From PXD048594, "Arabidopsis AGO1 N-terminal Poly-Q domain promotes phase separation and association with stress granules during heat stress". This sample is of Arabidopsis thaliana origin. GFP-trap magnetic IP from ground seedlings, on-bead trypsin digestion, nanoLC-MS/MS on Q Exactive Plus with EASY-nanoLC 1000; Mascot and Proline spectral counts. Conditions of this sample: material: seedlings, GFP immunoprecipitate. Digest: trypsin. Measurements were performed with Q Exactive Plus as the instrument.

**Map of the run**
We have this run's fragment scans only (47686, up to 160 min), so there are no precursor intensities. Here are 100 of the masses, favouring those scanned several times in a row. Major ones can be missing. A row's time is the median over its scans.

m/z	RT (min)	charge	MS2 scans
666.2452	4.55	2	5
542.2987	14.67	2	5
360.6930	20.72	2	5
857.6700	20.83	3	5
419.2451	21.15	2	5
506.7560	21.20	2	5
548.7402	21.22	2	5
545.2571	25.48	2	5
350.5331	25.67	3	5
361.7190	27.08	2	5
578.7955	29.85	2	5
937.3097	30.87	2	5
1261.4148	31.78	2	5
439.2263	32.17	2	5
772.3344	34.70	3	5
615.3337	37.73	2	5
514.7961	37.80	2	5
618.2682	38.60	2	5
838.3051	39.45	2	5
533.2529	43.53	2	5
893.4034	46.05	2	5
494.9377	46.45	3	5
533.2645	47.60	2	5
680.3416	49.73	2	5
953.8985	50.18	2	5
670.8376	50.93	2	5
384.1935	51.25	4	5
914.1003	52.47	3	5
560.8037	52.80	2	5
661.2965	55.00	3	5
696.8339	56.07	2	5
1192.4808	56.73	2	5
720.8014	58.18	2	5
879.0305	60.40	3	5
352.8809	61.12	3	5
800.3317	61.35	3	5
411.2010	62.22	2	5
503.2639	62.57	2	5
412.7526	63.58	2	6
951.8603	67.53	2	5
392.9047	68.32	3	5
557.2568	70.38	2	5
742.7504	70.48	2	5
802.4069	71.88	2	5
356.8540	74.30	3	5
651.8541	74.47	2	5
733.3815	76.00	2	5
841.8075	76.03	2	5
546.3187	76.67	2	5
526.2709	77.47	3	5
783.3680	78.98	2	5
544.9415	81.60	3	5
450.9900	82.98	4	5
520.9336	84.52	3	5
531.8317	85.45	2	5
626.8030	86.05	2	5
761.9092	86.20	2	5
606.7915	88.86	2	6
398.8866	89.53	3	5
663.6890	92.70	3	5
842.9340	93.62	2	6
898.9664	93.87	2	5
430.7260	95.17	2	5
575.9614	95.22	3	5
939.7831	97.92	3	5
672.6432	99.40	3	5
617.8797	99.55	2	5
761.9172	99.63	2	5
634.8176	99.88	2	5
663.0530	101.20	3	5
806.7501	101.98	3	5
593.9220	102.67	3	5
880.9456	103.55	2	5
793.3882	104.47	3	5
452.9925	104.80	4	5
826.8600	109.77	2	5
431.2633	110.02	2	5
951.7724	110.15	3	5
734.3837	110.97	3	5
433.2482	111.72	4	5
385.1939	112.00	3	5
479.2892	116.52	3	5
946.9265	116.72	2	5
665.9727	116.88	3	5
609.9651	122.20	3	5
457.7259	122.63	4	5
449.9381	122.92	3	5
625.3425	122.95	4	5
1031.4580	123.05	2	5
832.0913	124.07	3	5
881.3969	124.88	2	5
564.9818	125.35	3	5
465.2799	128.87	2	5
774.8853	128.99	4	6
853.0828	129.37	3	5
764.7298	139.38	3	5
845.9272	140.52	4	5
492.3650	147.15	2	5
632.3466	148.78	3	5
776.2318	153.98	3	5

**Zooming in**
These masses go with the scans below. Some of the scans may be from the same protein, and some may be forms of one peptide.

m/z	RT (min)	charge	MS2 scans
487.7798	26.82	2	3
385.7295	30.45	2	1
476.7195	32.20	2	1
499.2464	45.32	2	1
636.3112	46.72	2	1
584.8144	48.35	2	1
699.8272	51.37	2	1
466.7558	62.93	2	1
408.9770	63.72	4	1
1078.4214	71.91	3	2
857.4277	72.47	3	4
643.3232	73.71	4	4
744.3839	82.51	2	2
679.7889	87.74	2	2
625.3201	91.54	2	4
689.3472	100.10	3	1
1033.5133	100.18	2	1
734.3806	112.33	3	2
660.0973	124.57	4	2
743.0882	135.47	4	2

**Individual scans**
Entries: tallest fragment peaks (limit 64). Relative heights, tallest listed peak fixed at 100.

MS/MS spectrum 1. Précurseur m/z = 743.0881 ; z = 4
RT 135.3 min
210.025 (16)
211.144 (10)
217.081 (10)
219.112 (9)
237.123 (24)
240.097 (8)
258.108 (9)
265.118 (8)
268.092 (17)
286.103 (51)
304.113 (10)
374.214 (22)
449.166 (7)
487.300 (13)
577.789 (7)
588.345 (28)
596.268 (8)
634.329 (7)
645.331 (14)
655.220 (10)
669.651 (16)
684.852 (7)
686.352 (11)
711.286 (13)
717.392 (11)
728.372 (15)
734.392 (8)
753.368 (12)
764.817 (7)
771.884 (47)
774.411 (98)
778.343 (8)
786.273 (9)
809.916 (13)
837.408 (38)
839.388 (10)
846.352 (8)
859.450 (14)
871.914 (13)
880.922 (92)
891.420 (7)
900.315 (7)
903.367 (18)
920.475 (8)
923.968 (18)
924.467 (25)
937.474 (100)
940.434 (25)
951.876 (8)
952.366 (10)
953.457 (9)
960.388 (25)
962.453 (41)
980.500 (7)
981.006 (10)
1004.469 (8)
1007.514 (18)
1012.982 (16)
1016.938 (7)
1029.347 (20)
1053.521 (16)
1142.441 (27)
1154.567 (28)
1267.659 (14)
Proposed peptide: ADHSDEMNEIKEEYNNLYGETLAQR
Confidence in the match: near certain
From: Annexin D4 (ANN4, Q9ZVJ6)
Ions assigned: 937.474 [y8], 774.411 [y7], 588.345 [y5], 1142.441 [b10], 960.388 [b16++], 374.214 [y3], 1029.347 [b9], 903.367 [b15++], 487.300 [y4], 717.392 [y6], 786.273 [b7], 951.876 [b16-NH3++], 846.352 [b14++], 764.817 [b13++], 900.315 [b8], 1016.938 [b17++]

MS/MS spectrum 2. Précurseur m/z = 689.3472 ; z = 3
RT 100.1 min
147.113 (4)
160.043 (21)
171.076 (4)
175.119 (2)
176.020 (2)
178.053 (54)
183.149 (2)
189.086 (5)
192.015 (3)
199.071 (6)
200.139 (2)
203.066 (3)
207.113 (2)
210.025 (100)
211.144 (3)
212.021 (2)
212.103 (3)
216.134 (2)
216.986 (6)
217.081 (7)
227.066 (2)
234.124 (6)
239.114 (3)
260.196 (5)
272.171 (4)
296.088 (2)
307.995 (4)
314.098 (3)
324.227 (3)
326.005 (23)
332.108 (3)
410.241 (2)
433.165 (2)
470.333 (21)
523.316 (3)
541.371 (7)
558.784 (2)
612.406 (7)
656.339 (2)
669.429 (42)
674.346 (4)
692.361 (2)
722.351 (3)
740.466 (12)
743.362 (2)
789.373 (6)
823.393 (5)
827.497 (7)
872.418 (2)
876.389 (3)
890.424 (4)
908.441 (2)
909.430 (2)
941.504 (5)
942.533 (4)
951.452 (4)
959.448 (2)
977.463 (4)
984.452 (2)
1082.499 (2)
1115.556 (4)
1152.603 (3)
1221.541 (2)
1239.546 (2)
Proposed peptide: ESFSKLDTSEDSAGAAPLLK
Confidence in the match: near certain
From: GrpE protein homolog 2, mitochondrial (Mge2, Q8LB47)
Ions assigned: 669.429 [y7], 470.333 [y4], 740.466 [y8], 541.371 [y5], 217.081 [b2], 827.497 [y9], 612.406 [y6], 789.373 [b7-H2O], 199.071 [b2-H2O], 189.086 [a2], 260.196 [y2], 942.533 [y10], 890.424 [b8-H2O], 951.452 [b19-H2O++], 147.113 [y1], 674.346 [b6-H2O], 977.463 [b9-H2O], 332.108 [internal SED], 324.227 [internal PLL], 314.098 [internal SED-H2O], 908.441 [b8], 1239.546 [b11], 692.361 [b6]

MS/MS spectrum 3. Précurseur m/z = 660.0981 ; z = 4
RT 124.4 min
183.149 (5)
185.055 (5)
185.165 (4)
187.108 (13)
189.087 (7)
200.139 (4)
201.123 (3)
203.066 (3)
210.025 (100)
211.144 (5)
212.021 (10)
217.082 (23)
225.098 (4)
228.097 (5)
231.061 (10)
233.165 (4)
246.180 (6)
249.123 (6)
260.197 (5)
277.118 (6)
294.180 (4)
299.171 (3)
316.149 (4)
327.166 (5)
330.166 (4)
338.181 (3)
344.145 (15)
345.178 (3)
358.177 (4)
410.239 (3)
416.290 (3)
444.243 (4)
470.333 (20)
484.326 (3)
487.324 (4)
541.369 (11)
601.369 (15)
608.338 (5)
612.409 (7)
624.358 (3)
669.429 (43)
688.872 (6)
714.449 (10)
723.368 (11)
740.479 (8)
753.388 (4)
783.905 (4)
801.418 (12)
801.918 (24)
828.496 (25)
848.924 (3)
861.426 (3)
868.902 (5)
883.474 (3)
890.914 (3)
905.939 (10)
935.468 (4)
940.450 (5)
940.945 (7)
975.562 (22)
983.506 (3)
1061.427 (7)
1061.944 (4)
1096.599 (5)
Compared with scan 2, this peptide measures about 571.34 Da heavier. Recurring here: that scan's y2, y4, y5, y6 and y7.
Proposed peptide: ASSVVKESFSKLDTSEDSAGAAPLLK
Confidence in the match: very likely
From: GrpE protein homolog 2, mitochondrial (Mge2, Q8LB47)
Ions assigned: 669.429 [y7], 470.333 [y4], 541.369 [y5], 905.939 [b17++], 612.409 [y6], 940.945 [b18-NH3++], 228.097 [b3-H2O], 327.166 [b4-H2O], 260.197 [y2], 940.450 [b18-H2O++], 330.166 [internal LDT], 444.243 [b5], 783.905 [b15++], 345.178 [b4]

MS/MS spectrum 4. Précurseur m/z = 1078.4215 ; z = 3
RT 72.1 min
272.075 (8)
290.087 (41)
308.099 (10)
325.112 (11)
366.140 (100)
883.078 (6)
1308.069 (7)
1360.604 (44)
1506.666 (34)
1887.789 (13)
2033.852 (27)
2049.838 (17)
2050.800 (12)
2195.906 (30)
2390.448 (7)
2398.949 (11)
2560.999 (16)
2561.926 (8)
Proposed peptide: none found

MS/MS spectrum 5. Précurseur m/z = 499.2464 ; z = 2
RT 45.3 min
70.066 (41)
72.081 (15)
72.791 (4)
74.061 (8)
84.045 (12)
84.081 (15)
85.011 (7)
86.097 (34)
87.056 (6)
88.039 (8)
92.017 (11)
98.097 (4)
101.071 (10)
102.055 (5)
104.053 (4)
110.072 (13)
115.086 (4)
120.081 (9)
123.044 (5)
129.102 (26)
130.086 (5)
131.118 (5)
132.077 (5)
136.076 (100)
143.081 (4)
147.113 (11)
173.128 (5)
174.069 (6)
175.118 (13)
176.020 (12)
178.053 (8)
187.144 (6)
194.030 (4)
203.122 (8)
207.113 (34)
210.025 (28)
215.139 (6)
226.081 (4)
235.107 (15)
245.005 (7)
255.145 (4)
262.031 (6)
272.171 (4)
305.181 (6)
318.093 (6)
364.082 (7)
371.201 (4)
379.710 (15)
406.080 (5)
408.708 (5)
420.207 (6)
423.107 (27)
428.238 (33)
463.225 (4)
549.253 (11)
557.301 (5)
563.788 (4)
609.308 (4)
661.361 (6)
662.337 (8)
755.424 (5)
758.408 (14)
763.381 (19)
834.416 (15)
Proposed peptide: YATLEDSAK
Confidence in the match: near certain
From: Organelle RRM domain-containing protein 2, mitochondrial (ORRM2, Q9FIU6)
Ions assigned: 136.076 [Y immonium], 207.113 [a2], 86.097 [L/I immonium], 129.102 [y1-H2O], 763.381 [y7], 84.081 [K-NH3 immonium], 235.107 [b2], 834.416 [y8], 84.045 [E-H2O immonium], 549.253 [y5], 147.113 [y1], 662.337 [y6], 88.039 [D immonium], 74.061 [T immonium], 420.207 [y4], 305.181 [y3], 130.086 [y1-NH3], 102.055 [E immonium], 408.708 [y8-H2O++]

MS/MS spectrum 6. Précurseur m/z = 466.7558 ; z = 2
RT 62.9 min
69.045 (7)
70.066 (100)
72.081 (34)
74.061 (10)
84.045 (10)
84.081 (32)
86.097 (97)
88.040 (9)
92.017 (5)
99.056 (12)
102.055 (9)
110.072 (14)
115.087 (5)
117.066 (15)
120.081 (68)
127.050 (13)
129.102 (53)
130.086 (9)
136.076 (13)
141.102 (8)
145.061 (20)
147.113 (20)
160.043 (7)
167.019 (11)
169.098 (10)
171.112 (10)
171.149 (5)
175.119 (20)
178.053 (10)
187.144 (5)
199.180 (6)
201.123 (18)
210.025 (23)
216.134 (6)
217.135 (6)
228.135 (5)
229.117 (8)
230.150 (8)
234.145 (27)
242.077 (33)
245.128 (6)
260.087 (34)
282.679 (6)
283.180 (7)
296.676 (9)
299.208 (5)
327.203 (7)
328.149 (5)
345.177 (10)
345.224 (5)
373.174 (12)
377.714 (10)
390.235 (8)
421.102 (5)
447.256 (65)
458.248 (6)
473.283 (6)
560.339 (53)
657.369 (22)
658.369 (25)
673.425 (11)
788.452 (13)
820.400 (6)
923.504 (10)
Proposed peptide: GSDLLGGVSK
Confidence in the match: near certain
From: Annexin D4 (ANN4, Q9ZVJ6)
Ions assigned: 86.097 [L/I immonium], 447.256 [y5], 560.339 [y6], 129.102 [y1-H2O], 260.087 [b3], 72.081 [V immonium], 242.077 [b3-H2O], 84.081 [K-NH3 immonium], 234.145 [y2], 145.061 [b2], 147.113 [y1], 201.123 [internal DL-CO], 117.066 [a2], 788.452 [y8], 127.050 [b2-H2O], 373.174 [b4], 673.425 [y7], 345.177 [a4], 171.112 [internal LG], 130.086 [y1-NH3], 88.040 [D immonium], 390.235 [y4], 229.117 [internal DL], 327.203 [internal LGGV], 216.134 [y2-H2O], 228.135 [internal LGG]
Probably co-isolated: FPTKPAPPSQAVR, 3+, precursor 465.93. Ions: 175.119 [y1], 245.128 [b2], 345.224 [y3], 473.283 [y4], 657.369 [y6], 923.504 [b9]

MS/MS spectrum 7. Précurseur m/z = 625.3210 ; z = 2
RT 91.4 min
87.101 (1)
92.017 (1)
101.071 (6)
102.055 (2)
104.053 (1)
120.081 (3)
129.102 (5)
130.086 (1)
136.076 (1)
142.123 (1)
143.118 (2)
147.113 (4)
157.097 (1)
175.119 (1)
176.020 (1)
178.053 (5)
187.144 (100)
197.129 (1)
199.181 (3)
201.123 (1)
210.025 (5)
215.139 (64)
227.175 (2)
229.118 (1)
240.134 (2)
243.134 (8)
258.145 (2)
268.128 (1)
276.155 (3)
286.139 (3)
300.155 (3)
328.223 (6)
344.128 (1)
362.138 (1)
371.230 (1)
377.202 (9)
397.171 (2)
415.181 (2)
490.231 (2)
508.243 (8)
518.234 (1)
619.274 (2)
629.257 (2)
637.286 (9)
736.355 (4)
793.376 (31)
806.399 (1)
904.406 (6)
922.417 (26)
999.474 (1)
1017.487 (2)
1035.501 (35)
Proposed peptide: TLLEGVEMTEK
Confidence in the match: near certain
From: GrpE protein homolog 2, mitochondrial (Mge2, Q8LB47)
Ions assigned: 187.144 [a2], 215.139 [b2], 1035.501 [y9], 793.376 [y7], 922.417 [y8], 637.286 [y5], 377.202 [y3], 508.243 [y4], 243.134 [internal LE], 904.406 [y8-H2O], 328.223 [b3], 129.102 [y1-H2O], 736.355 [y6], 147.113 [y1], 199.181 [internal LL-CO], 276.155 [y2], 300.155 [internal LEG], 286.139 [internal EGV], 619.274 [y5-H2O], 227.175 [internal LL], 102.055 [E immonium], 258.145 [y2-H2O], 1017.487 [y9-H2O], 490.231 [y4-H2O], 415.181 [internal EGVE], 130.086 [y1-NH3], 104.053 [M immonium], 197.129 [b2-H2O], 362.138 [internal EMT], 229.118 [internal VE], 344.128 [internal EMT-H2O], 157.097 [internal GV], 201.123 [internal VE-CO], 268.128 [internal EGV-H2O]

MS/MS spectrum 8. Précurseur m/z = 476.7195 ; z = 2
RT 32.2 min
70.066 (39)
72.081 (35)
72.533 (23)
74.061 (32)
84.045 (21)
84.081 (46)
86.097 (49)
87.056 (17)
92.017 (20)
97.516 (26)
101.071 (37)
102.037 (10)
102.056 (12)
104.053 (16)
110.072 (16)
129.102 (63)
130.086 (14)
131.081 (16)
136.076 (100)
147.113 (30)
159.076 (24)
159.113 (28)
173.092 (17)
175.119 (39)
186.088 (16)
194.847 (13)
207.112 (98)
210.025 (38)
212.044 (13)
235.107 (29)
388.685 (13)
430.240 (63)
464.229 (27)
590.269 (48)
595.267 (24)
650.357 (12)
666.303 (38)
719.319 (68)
Proposed peptide: TGQAMGTMR
Confidence in the match: near certain
From: Late embryogenesis abundant protein 29 (LEA29, Q9LW12)
Ions assigned: 175.119 [y1], 666.303 [y6], 101.071 [Q immonium], 74.061 [a1], 464.229 [y4], 159.076 [b2], 595.267 [y5], 84.045 [Q-NH3 immonium], 131.081 [a2], 104.053 [M immonium], 388.685 [y7-H2O++]

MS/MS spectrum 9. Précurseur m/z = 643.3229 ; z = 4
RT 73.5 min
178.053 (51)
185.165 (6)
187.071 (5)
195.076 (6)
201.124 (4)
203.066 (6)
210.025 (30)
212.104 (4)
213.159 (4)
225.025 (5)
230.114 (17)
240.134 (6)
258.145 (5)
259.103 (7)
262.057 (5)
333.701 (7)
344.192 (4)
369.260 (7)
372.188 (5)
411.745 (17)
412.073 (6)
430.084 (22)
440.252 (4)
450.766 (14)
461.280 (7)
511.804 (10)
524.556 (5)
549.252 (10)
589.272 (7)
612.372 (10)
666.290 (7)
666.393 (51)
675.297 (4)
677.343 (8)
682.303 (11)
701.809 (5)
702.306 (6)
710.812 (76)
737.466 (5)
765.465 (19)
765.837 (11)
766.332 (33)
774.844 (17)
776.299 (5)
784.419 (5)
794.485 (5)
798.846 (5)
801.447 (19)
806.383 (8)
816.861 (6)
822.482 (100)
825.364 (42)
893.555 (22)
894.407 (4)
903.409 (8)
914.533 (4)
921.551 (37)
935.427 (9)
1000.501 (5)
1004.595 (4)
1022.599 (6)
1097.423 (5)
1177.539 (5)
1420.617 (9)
Proposed peptide: VIRPAEVGVTQGGENQEEKKESDA
Confidence in the match: near certain
From: GrpE protein homolog 2, mitochondrial (Mge2, Q8LB47)
Ions assigned: 822.482 [b8], 710.812 [y13++], 666.393 [b6], 825.364 [y15++], 921.551 [b9], 766.332 [y14-NH3++], 893.555 [a9], 765.465 [b7], 230.114 [internal TQ], 774.844 [y14++], 411.745 [b8++], 682.303 [y12++], 765.837 [y14-H2O++], 511.804 [b10++], 549.252 [y5], 1420.617 [y13], 935.427 [y8], 677.343 [y6], 806.383 [y7], 903.409 [y17++], 461.280 [b9++], 333.701 [b6++], 589.272 [y10++], 369.260 [b3], 240.134 [internal EK-H2O], 1022.599 [b10], 816.861 [y15-NH3++], 203.066 [internal SD], 185.165 [a2], 702.306 [y13-NH3++], 1177.539 [y10], 794.485 [a8], 737.466 [a7], 187.071 [y2-H2O], 701.809 [y13-H2O++], 258.145 [internal EK], 201.124 [internal VT], 1004.595 [b10-H2O], 212.104 [internal TQ-H2O], 894.407 [y17-H2O++], 213.159 [b2]

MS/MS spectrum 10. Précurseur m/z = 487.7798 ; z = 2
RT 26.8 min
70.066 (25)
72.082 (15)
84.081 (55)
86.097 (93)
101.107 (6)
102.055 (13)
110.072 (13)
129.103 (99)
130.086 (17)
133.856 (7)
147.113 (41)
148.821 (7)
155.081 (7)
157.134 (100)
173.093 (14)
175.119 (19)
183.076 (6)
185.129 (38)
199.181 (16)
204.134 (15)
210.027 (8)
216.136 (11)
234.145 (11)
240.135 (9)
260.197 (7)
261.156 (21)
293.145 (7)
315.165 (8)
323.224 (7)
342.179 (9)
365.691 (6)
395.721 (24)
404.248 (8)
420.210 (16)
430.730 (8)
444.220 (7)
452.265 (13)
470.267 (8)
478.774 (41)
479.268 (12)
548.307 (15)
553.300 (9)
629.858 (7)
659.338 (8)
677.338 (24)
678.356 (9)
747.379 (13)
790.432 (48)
Proposed peptide: AILEKSEGK
Confidence in the match: near certain
From: Aminomethyltransferase, mitochondrial (GDCST, O65396)
Ions assigned: 157.134 [a2], 129.103 [y1-H2O], 86.097 [L/I immonium], 84.081 [K-NH3 immonium], 790.432 [y7], 147.113 [y1], 478.774 [p-H2O++], 185.129 [b2], 395.721 [y7++], 130.086 [y1-NH3], 420.210 [y4], 204.134 [y2], 548.307 [y5], 102.055 [E immonium], 452.265 [y8++], 479.268 [p-NH3++], 216.136 [internal KS], 659.338 [y6-H2O], 315.165 [y3-H2O], 101.107 [K immonium]

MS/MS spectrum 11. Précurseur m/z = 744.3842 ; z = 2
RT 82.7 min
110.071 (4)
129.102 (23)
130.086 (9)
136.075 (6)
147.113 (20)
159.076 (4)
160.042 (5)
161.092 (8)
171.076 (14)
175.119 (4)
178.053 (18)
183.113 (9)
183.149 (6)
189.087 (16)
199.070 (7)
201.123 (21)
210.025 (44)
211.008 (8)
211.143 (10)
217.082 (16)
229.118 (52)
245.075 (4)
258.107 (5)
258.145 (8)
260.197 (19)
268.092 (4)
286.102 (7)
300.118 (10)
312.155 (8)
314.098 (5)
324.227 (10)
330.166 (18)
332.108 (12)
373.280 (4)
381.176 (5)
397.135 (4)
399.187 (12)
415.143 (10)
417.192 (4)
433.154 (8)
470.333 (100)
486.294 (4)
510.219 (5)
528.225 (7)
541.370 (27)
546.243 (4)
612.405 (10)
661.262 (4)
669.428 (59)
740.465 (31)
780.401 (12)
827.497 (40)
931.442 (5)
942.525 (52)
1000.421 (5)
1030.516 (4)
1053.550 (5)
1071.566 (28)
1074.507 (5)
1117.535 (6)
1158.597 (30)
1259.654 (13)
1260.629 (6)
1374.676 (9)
Against scan 2, the neutral mass is about 578.27 Da lighter. Shared peaks include scan 2's y2, y4, y5, y6, y7, y8, y9 and y10. Moved by the same mass: that scan's b8 to 330.166 (b3 here).
Proposed peptide: LDTSEDSAGAAPLLK
Confidence in the match: near certain
From: GrpE protein homolog 2, mitochondrial (Mge2, Q8LB47)
Ions assigned: 470.333 [y4], 669.428 [y7], 942.525 [y10], 229.118 [b2], 827.497 [y9], 740.465 [y8], 1158.597 [y12], 1071.566 [y11], 541.370 [y5], 129.102 [y1-H2O], 201.123 [a2], 147.113 [y1], 260.197 [y2], 330.166 [b3], 217.082 [internal DT], 189.087 [internal TS], 171.076 [internal TS-H2O], 1259.654 [y13], 332.108 [internal SED], 399.187 [b4-H2O], 612.405 [y6], 324.227 [internal PLL], 211.143 [internal PL], 1374.676 [y14], 130.086 [y1-NH3], 312.155 [b3-H2O], 433.154 [internal DTSE], 161.092 [internal TS-CO], 528.225 [b5-H2O], 199.070 [internal DT-H2O], 183.149 [internal PL-CO], 314.098 [internal SED-H2O], 1000.421 [b11-H2O], 1053.550 [y11-H2O], 159.076 [internal SA], 546.243 [b5], 245.075 [internal ED], 373.280 [y3], 661.262 [b6]

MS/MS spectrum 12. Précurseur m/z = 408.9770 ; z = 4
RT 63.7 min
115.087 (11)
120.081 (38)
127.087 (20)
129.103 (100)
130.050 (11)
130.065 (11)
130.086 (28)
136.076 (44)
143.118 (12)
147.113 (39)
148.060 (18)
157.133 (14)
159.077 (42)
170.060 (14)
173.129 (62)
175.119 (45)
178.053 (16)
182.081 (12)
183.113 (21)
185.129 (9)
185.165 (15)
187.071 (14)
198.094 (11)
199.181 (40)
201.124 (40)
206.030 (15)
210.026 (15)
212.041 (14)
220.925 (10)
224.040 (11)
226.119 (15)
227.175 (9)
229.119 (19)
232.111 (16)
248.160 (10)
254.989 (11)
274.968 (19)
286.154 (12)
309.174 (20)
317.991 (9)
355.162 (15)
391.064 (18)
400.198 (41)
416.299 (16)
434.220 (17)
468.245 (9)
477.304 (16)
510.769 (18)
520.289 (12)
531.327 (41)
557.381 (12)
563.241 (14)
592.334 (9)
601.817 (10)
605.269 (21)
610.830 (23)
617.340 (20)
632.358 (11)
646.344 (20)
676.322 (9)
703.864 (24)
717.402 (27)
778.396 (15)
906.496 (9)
Proposed peptide: ILDASLNKDADKTTK
Confidence in the match: near certain
From: Annexin D4 (ANN4, Q9ZVJ6)
Ions assigned: 129.103 [y1-H2O], 199.181 [a2], 147.113 [y1], 130.086 [y1-NH3], 703.864 [y13++], 610.830 [y11++], 646.344 [y12++], 510.769 [y9++], 477.304 [y4], 778.396 [y7], 601.817 [y11-H2O++], 248.160 [y2], 227.175 [b2], 906.496 [y8], 592.334 [y5]

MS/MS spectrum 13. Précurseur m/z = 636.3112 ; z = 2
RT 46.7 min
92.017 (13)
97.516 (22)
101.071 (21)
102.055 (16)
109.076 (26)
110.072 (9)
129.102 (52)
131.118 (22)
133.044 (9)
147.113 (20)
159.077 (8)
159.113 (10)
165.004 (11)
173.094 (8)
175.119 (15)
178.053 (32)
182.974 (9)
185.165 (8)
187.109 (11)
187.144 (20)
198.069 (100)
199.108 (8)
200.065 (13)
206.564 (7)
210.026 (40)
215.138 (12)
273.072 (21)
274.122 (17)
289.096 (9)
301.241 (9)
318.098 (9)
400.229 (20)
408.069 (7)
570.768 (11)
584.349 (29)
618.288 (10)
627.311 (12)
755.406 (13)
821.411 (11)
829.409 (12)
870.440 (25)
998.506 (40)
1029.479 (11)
Proposed peptide: IC[+57.0215]QDGNPQLAR
Confidence in the match: near certain
From: Pentatricopeptide repeat-containing protein At3g22150, chloroplastic (PCMP-E95, Q9LIE7)
Ions assigned: 998.506 [y9], 584.349 [y5], 870.440 [y8], 101.071 [Q immonium], 274.122 [b2], 175.119 [y1], 755.406 [y7], 627.311 [p-H2O++], 570.768 [y10-H2O++], 133.044 [C(cam) immonium]

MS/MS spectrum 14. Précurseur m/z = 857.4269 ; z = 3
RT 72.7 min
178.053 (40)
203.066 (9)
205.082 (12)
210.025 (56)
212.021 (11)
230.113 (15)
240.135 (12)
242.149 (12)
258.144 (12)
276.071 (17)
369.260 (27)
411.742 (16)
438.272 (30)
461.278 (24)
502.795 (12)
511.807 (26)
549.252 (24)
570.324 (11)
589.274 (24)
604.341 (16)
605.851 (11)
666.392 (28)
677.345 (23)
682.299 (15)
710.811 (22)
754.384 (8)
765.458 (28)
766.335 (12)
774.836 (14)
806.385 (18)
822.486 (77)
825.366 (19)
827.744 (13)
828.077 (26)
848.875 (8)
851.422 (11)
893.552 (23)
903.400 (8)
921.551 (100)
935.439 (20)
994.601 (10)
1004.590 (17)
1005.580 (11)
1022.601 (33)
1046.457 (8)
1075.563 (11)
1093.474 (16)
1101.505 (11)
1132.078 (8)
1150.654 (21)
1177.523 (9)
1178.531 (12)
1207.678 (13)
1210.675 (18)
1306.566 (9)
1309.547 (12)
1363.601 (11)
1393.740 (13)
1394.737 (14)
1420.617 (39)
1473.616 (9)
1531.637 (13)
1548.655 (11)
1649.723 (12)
Same neutral mass as scan 9, at another charge. The peaks in common include scan 9's y10, y10++, y12++, y13, y13++, y14++, y15++ and y17++.
Proposed peptide: VIRPAEVGVTQGGENQEEKKESDA
Confidence in the match: near certain
From: GrpE protein homolog 2, mitochondrial (Mge2, Q8LB47)
Ions assigned: 921.551 [b9], 822.486 [b8], 1420.617 [y13], 1022.601 [b10], 765.458 [b7], 666.392 [b6], 369.260 [b3], 511.807 [b10++], 549.252 [y5], 461.278 [b9++], 589.274 [y10++], 677.345 [y6], 893.552 [a9], 710.811 [y13++], 1150.654 [b11], 935.439 [y8], 825.366 [y15++], 806.385 [y7], 1004.590 [b10-H2O], 604.341 [b12++], 411.742 [b8++], 230.113 [internal TQ], 682.299 [y12++], 1394.737 [b14 isotope], 774.836 [y14++], 1207.678 [b12], 1531.637 [y14-NH3], 1393.740 [b14], 766.335 [y14-NH3++], 1178.531 [y10 isotope], 502.795 [b10-H2O++], 205.082 [y2], 240.135 [internal EK-H2O], 1649.723 [y15], 258.144 [internal EK], 851.422 [p-H2O+++], 1363.601 [y12], 1005.580 [b10-NH3], 1101.505 [y21++], 1548.655 [y14], 1075.563 [b20++], 994.601 [a10], 1177.523 [y10], 203.066 [internal SD], 1306.566 [y11], 754.384 [b15++], 903.400 [y17++], 1046.457 [y9-NH3]

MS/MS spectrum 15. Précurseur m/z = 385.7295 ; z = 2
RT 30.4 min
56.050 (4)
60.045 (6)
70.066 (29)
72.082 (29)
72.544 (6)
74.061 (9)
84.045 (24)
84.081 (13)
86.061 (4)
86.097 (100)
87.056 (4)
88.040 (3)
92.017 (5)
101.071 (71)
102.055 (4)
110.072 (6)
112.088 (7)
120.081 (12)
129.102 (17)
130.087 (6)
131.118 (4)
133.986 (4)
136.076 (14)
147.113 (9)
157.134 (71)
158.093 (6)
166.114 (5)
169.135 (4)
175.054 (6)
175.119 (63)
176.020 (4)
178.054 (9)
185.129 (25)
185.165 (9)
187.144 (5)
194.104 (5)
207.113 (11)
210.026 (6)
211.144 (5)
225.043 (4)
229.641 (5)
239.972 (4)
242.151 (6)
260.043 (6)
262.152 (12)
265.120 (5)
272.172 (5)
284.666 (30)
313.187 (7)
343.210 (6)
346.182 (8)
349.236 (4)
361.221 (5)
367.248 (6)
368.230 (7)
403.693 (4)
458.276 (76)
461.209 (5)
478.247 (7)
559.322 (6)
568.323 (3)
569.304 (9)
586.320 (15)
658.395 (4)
Proposed peptide: ALQPVSR
Confidence in the match: very likely
From: hypothetical protein (AT9943_LOCUS19843, A0A7G2FGH9)
Ions assigned: 86.097 [L/I immonium], 458.276 [y4], 101.071 [Q immonium], 157.134 [a2], 175.119 [y1], 284.666 [y5-H2O++], 70.066 [P immonium], 72.082 [V immonium], 185.129 [b2], 84.045 [Q-NH3 immonium], 262.152 [y2], 569.304 [y5-NH3], 112.088 [R-NH3 immonium], 313.187 [b3], 242.151 [internal LQ], 60.045 [S immonium], 158.093 [y1-NH3], 343.210 [y3-H2O], 229.641 [y4++], 361.221 [y3], 568.323 [y5-H2O]

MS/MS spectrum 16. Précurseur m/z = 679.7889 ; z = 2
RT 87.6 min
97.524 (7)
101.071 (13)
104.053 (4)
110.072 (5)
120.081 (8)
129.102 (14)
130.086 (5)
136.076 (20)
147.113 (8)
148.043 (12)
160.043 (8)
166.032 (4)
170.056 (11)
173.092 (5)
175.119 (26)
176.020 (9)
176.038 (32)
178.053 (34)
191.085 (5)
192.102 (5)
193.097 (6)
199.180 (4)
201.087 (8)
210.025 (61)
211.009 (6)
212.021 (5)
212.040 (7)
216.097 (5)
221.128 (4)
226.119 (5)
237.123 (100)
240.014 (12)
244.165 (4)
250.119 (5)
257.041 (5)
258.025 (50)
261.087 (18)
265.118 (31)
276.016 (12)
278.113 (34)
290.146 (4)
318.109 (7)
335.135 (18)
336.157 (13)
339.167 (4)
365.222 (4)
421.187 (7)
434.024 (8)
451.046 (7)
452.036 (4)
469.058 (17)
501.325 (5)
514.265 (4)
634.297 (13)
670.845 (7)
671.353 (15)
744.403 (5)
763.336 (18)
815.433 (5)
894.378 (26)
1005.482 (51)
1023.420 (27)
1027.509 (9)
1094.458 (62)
Proposed peptide: TYAEMENVMDR
Confidence in the match: near certain
From: GrpE protein homolog 2, mitochondrial (Mge2, Q8LB47)
Ions assigned: 237.123 [a2], 1094.458 [y9], 265.118 [b2], 1023.420 [y8], 175.119 [y1], 894.378 [y7], 136.076 [Y immonium], 763.336 [y6], 634.297 [y5], 336.157 [b3], 421.187 [y3], 104.053 [M immonium], 290.146 [y2]

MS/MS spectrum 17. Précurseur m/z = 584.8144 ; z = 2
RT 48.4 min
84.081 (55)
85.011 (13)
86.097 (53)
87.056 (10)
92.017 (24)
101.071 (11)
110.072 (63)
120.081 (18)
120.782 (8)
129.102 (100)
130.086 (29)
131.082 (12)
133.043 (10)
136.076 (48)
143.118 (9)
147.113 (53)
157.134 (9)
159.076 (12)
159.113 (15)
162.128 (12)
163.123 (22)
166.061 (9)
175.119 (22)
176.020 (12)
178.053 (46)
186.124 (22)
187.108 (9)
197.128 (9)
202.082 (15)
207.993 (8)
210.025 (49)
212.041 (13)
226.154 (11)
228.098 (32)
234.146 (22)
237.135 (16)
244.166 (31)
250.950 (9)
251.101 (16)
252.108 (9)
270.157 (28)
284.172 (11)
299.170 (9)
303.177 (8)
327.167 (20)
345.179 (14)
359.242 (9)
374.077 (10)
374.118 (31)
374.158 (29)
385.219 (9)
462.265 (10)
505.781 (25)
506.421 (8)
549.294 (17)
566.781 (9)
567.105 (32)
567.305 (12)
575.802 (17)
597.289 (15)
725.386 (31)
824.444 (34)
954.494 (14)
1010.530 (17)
Proposed peptide: ASSVVKESFSK
Confidence in the match: near certain
From: GrpE protein homolog 2, mitochondrial (Mge2, Q8LB47) (or a close relative)
Ions assigned: 129.102 [y1-H2O], 84.081 [K-NH3 immonium], 147.113 [y1], 228.098 [b3-H2O], 725.386 [y6], 130.086 [y1-NH3], 505.781 [y9++], 234.146 [y2], 327.167 [b4-H2O], 120.081 [F immonium], 549.294 [y10++], 597.289 [y5], 345.179 [b4], 131.082 [a2], 159.076 [b2], 462.265 [y8++]

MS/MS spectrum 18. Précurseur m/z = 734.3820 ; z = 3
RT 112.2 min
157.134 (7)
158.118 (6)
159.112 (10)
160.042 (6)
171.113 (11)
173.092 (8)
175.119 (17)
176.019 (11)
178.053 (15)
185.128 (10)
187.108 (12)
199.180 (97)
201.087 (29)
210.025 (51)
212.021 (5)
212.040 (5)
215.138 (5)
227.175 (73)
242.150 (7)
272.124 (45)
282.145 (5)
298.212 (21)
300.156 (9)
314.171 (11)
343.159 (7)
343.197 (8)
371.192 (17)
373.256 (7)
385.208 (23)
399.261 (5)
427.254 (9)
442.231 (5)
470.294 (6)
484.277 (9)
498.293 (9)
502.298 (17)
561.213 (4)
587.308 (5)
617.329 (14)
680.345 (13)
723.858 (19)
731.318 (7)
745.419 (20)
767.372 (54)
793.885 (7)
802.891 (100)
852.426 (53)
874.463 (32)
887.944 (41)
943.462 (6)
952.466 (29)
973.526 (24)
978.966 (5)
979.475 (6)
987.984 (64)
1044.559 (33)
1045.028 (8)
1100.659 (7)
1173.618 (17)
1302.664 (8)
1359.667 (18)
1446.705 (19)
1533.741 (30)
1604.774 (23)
Proposed peptide: ILAEAVASSGEEAVEKDEVVR
Confidence in the match: near certain
From: Annexin D4 (ANN4, Q9ZVJ6)
Ions assigned: 802.891 [y15++], 199.180 [a2], 227.175 [b2], 987.984 [y19++], 767.372 [y14++], 852.426 [y16++], 272.124 [internal AEA], 887.944 [y17++], 1044.559 [y9], 874.463 [y7], 1533.741 [y14], 952.466 [y18++], 201.087 [internal AE], 973.526 [y8], 385.208 [internal LAEA], 1604.774 [y15], 298.212 [b3], 745.419 [y6], 1446.705 [y13], 723.858 [y13++], 1359.667 [y12], 1173.618 [y10], 502.298 [y4], 175.119 [y1], 371.192 [internal AEAV], 617.329 [y5], 680.345 [y12++], 314.171 [internal LAE], 171.113 [internal AV], 185.128 [internal LA], 300.156 [internal EAV], 498.293 [b5], 427.254 [b4], 173.092 [internal AE-CO], 1302.664 [y11], 373.256 [y3], 793.885 [y15-H2O++], 242.150 [internal AVA], 157.134 [internal LA-CO], 979.475 [y19-NH3++], 470.294 [a5], 943.462 [y18-H2O++], 399.261 [a4], 282.145 [internal EAV-H2O], 587.308 [y10++]

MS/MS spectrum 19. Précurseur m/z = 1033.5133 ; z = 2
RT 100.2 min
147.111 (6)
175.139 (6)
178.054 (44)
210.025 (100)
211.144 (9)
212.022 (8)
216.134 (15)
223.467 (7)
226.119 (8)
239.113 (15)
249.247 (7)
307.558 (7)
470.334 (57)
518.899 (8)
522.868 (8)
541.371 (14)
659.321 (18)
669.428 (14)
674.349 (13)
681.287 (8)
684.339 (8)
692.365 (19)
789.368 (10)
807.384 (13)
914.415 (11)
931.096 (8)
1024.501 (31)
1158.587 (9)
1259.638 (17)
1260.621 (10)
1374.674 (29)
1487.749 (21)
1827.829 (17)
Same neutral mass as scan 2, in a different charge state and at about the same time. Recurring here: scan 2's b6, y1, y4, y5 and y7.
Proposed peptide: ESFSKLDTSEDSAGAAPLLK
Confidence in the match: very likely
From: GrpE protein homolog 2, mitochondrial (Mge2, Q8LB47)
Ions assigned: 470.334 [y4], 1024.501 [p-H2O++], 1374.674 [y14], 1487.749 [y15], 692.365 [b6], 1259.638 [y13], 216.134 [internal SK], 541.371 [y5], 669.428 [y7], 674.349 [b6-H2O], 807.384 [b7], 789.368 [b7-H2O], 1158.587 [y12], 211.144 [internal PL], 147.111 [y1]

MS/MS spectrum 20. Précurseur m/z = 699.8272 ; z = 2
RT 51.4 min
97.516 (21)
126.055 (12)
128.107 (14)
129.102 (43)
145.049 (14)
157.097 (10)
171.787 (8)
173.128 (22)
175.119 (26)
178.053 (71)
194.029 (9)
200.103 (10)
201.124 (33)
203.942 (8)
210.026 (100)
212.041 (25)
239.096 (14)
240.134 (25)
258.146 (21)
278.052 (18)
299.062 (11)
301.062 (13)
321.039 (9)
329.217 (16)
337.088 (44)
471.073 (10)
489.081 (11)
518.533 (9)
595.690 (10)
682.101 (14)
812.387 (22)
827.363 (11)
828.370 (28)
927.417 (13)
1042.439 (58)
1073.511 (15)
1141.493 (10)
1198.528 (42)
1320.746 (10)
Proposed peptide: VTGVDDSQSTYAR
Confidence in the match: near certain
From: Scarecrow-like protein 13 (SCL13, Q9M0M5)
Ions assigned: 1042.439 [y9], 1198.528 [y11], 201.124 [b2], 175.119 [y1], 240.134 [b3-H2O], 173.128 [a2], 812.387 [y7], 258.146 [b3], 927.417 [y8], 1141.493 [y10]

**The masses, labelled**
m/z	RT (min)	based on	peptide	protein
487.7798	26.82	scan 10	AILEKSEGK	GDCST
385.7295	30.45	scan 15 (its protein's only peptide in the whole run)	ALQPVSR	hypothetical protein (A0A7G2FGH9) (rests on one peptide)
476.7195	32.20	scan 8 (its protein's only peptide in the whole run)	TGQAMGTMR	LEA29 (rests on one peptide)
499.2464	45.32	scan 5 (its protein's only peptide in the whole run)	YATLEDSAK	ORRM2 (rests on one peptide)
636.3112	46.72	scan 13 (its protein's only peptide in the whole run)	IC[+57.0215]QDGNPQLAR	PCMP-E95 (rests on one peptide)
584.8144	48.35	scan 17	ASSVVKESFSK	Mge2 (or a close relative)
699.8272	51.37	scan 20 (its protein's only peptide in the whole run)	VTGVDDSQSTYAR	SCL13 (rests on one peptide)
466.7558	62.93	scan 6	GSDLLGGVSK	ANN4
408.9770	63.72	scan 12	ILDASLNKDADKTTK	ANN4
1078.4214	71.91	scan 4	unlabelled	-
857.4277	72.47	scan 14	VIRPAEVGVTQGGENQEEKKESDA	Mge2
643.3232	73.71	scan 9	VIRPAEVGVTQGGENQEEKKESDA	Mge2
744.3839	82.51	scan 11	LDTSEDSAGAAPLLK	Mge2
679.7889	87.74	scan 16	TYAEMENVMDR	Mge2
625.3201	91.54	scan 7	TLLEGVEMTEK	Mge2
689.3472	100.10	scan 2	ESFSKLDTSEDSAGAAPLLK	Mge2
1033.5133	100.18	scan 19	ESFSKLDTSEDSAGAAPLLK	Mge2
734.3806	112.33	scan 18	ILAEAVASSGEEAVEKDEVVR	ANN4
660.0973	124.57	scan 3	ASSVVKESFSKLDTSEDSAGAAPLLK	Mge2
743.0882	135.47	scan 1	ADHSDEMNEIKEEYNNLYGETLAQR	ANN4

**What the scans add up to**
- Scans 1, 6, 12 and 18: 4 peptides of Annexin D4 (ANN4, Q9ZVJ6). These scans cover residues 177-197, 219-228, 249-263 and 274-298 of its 319 residues.
- Scans 2, 3, 7, 9, 11, 14, 16, 17 and 19: 7 peptides of GrpE protein homolog 2, mitochondrial (Mge2, Q8LB47). These scans cover residues 172-182, 212-248 and 304-327 of its 327 residues. 1 of the peptides could also come from a close relative.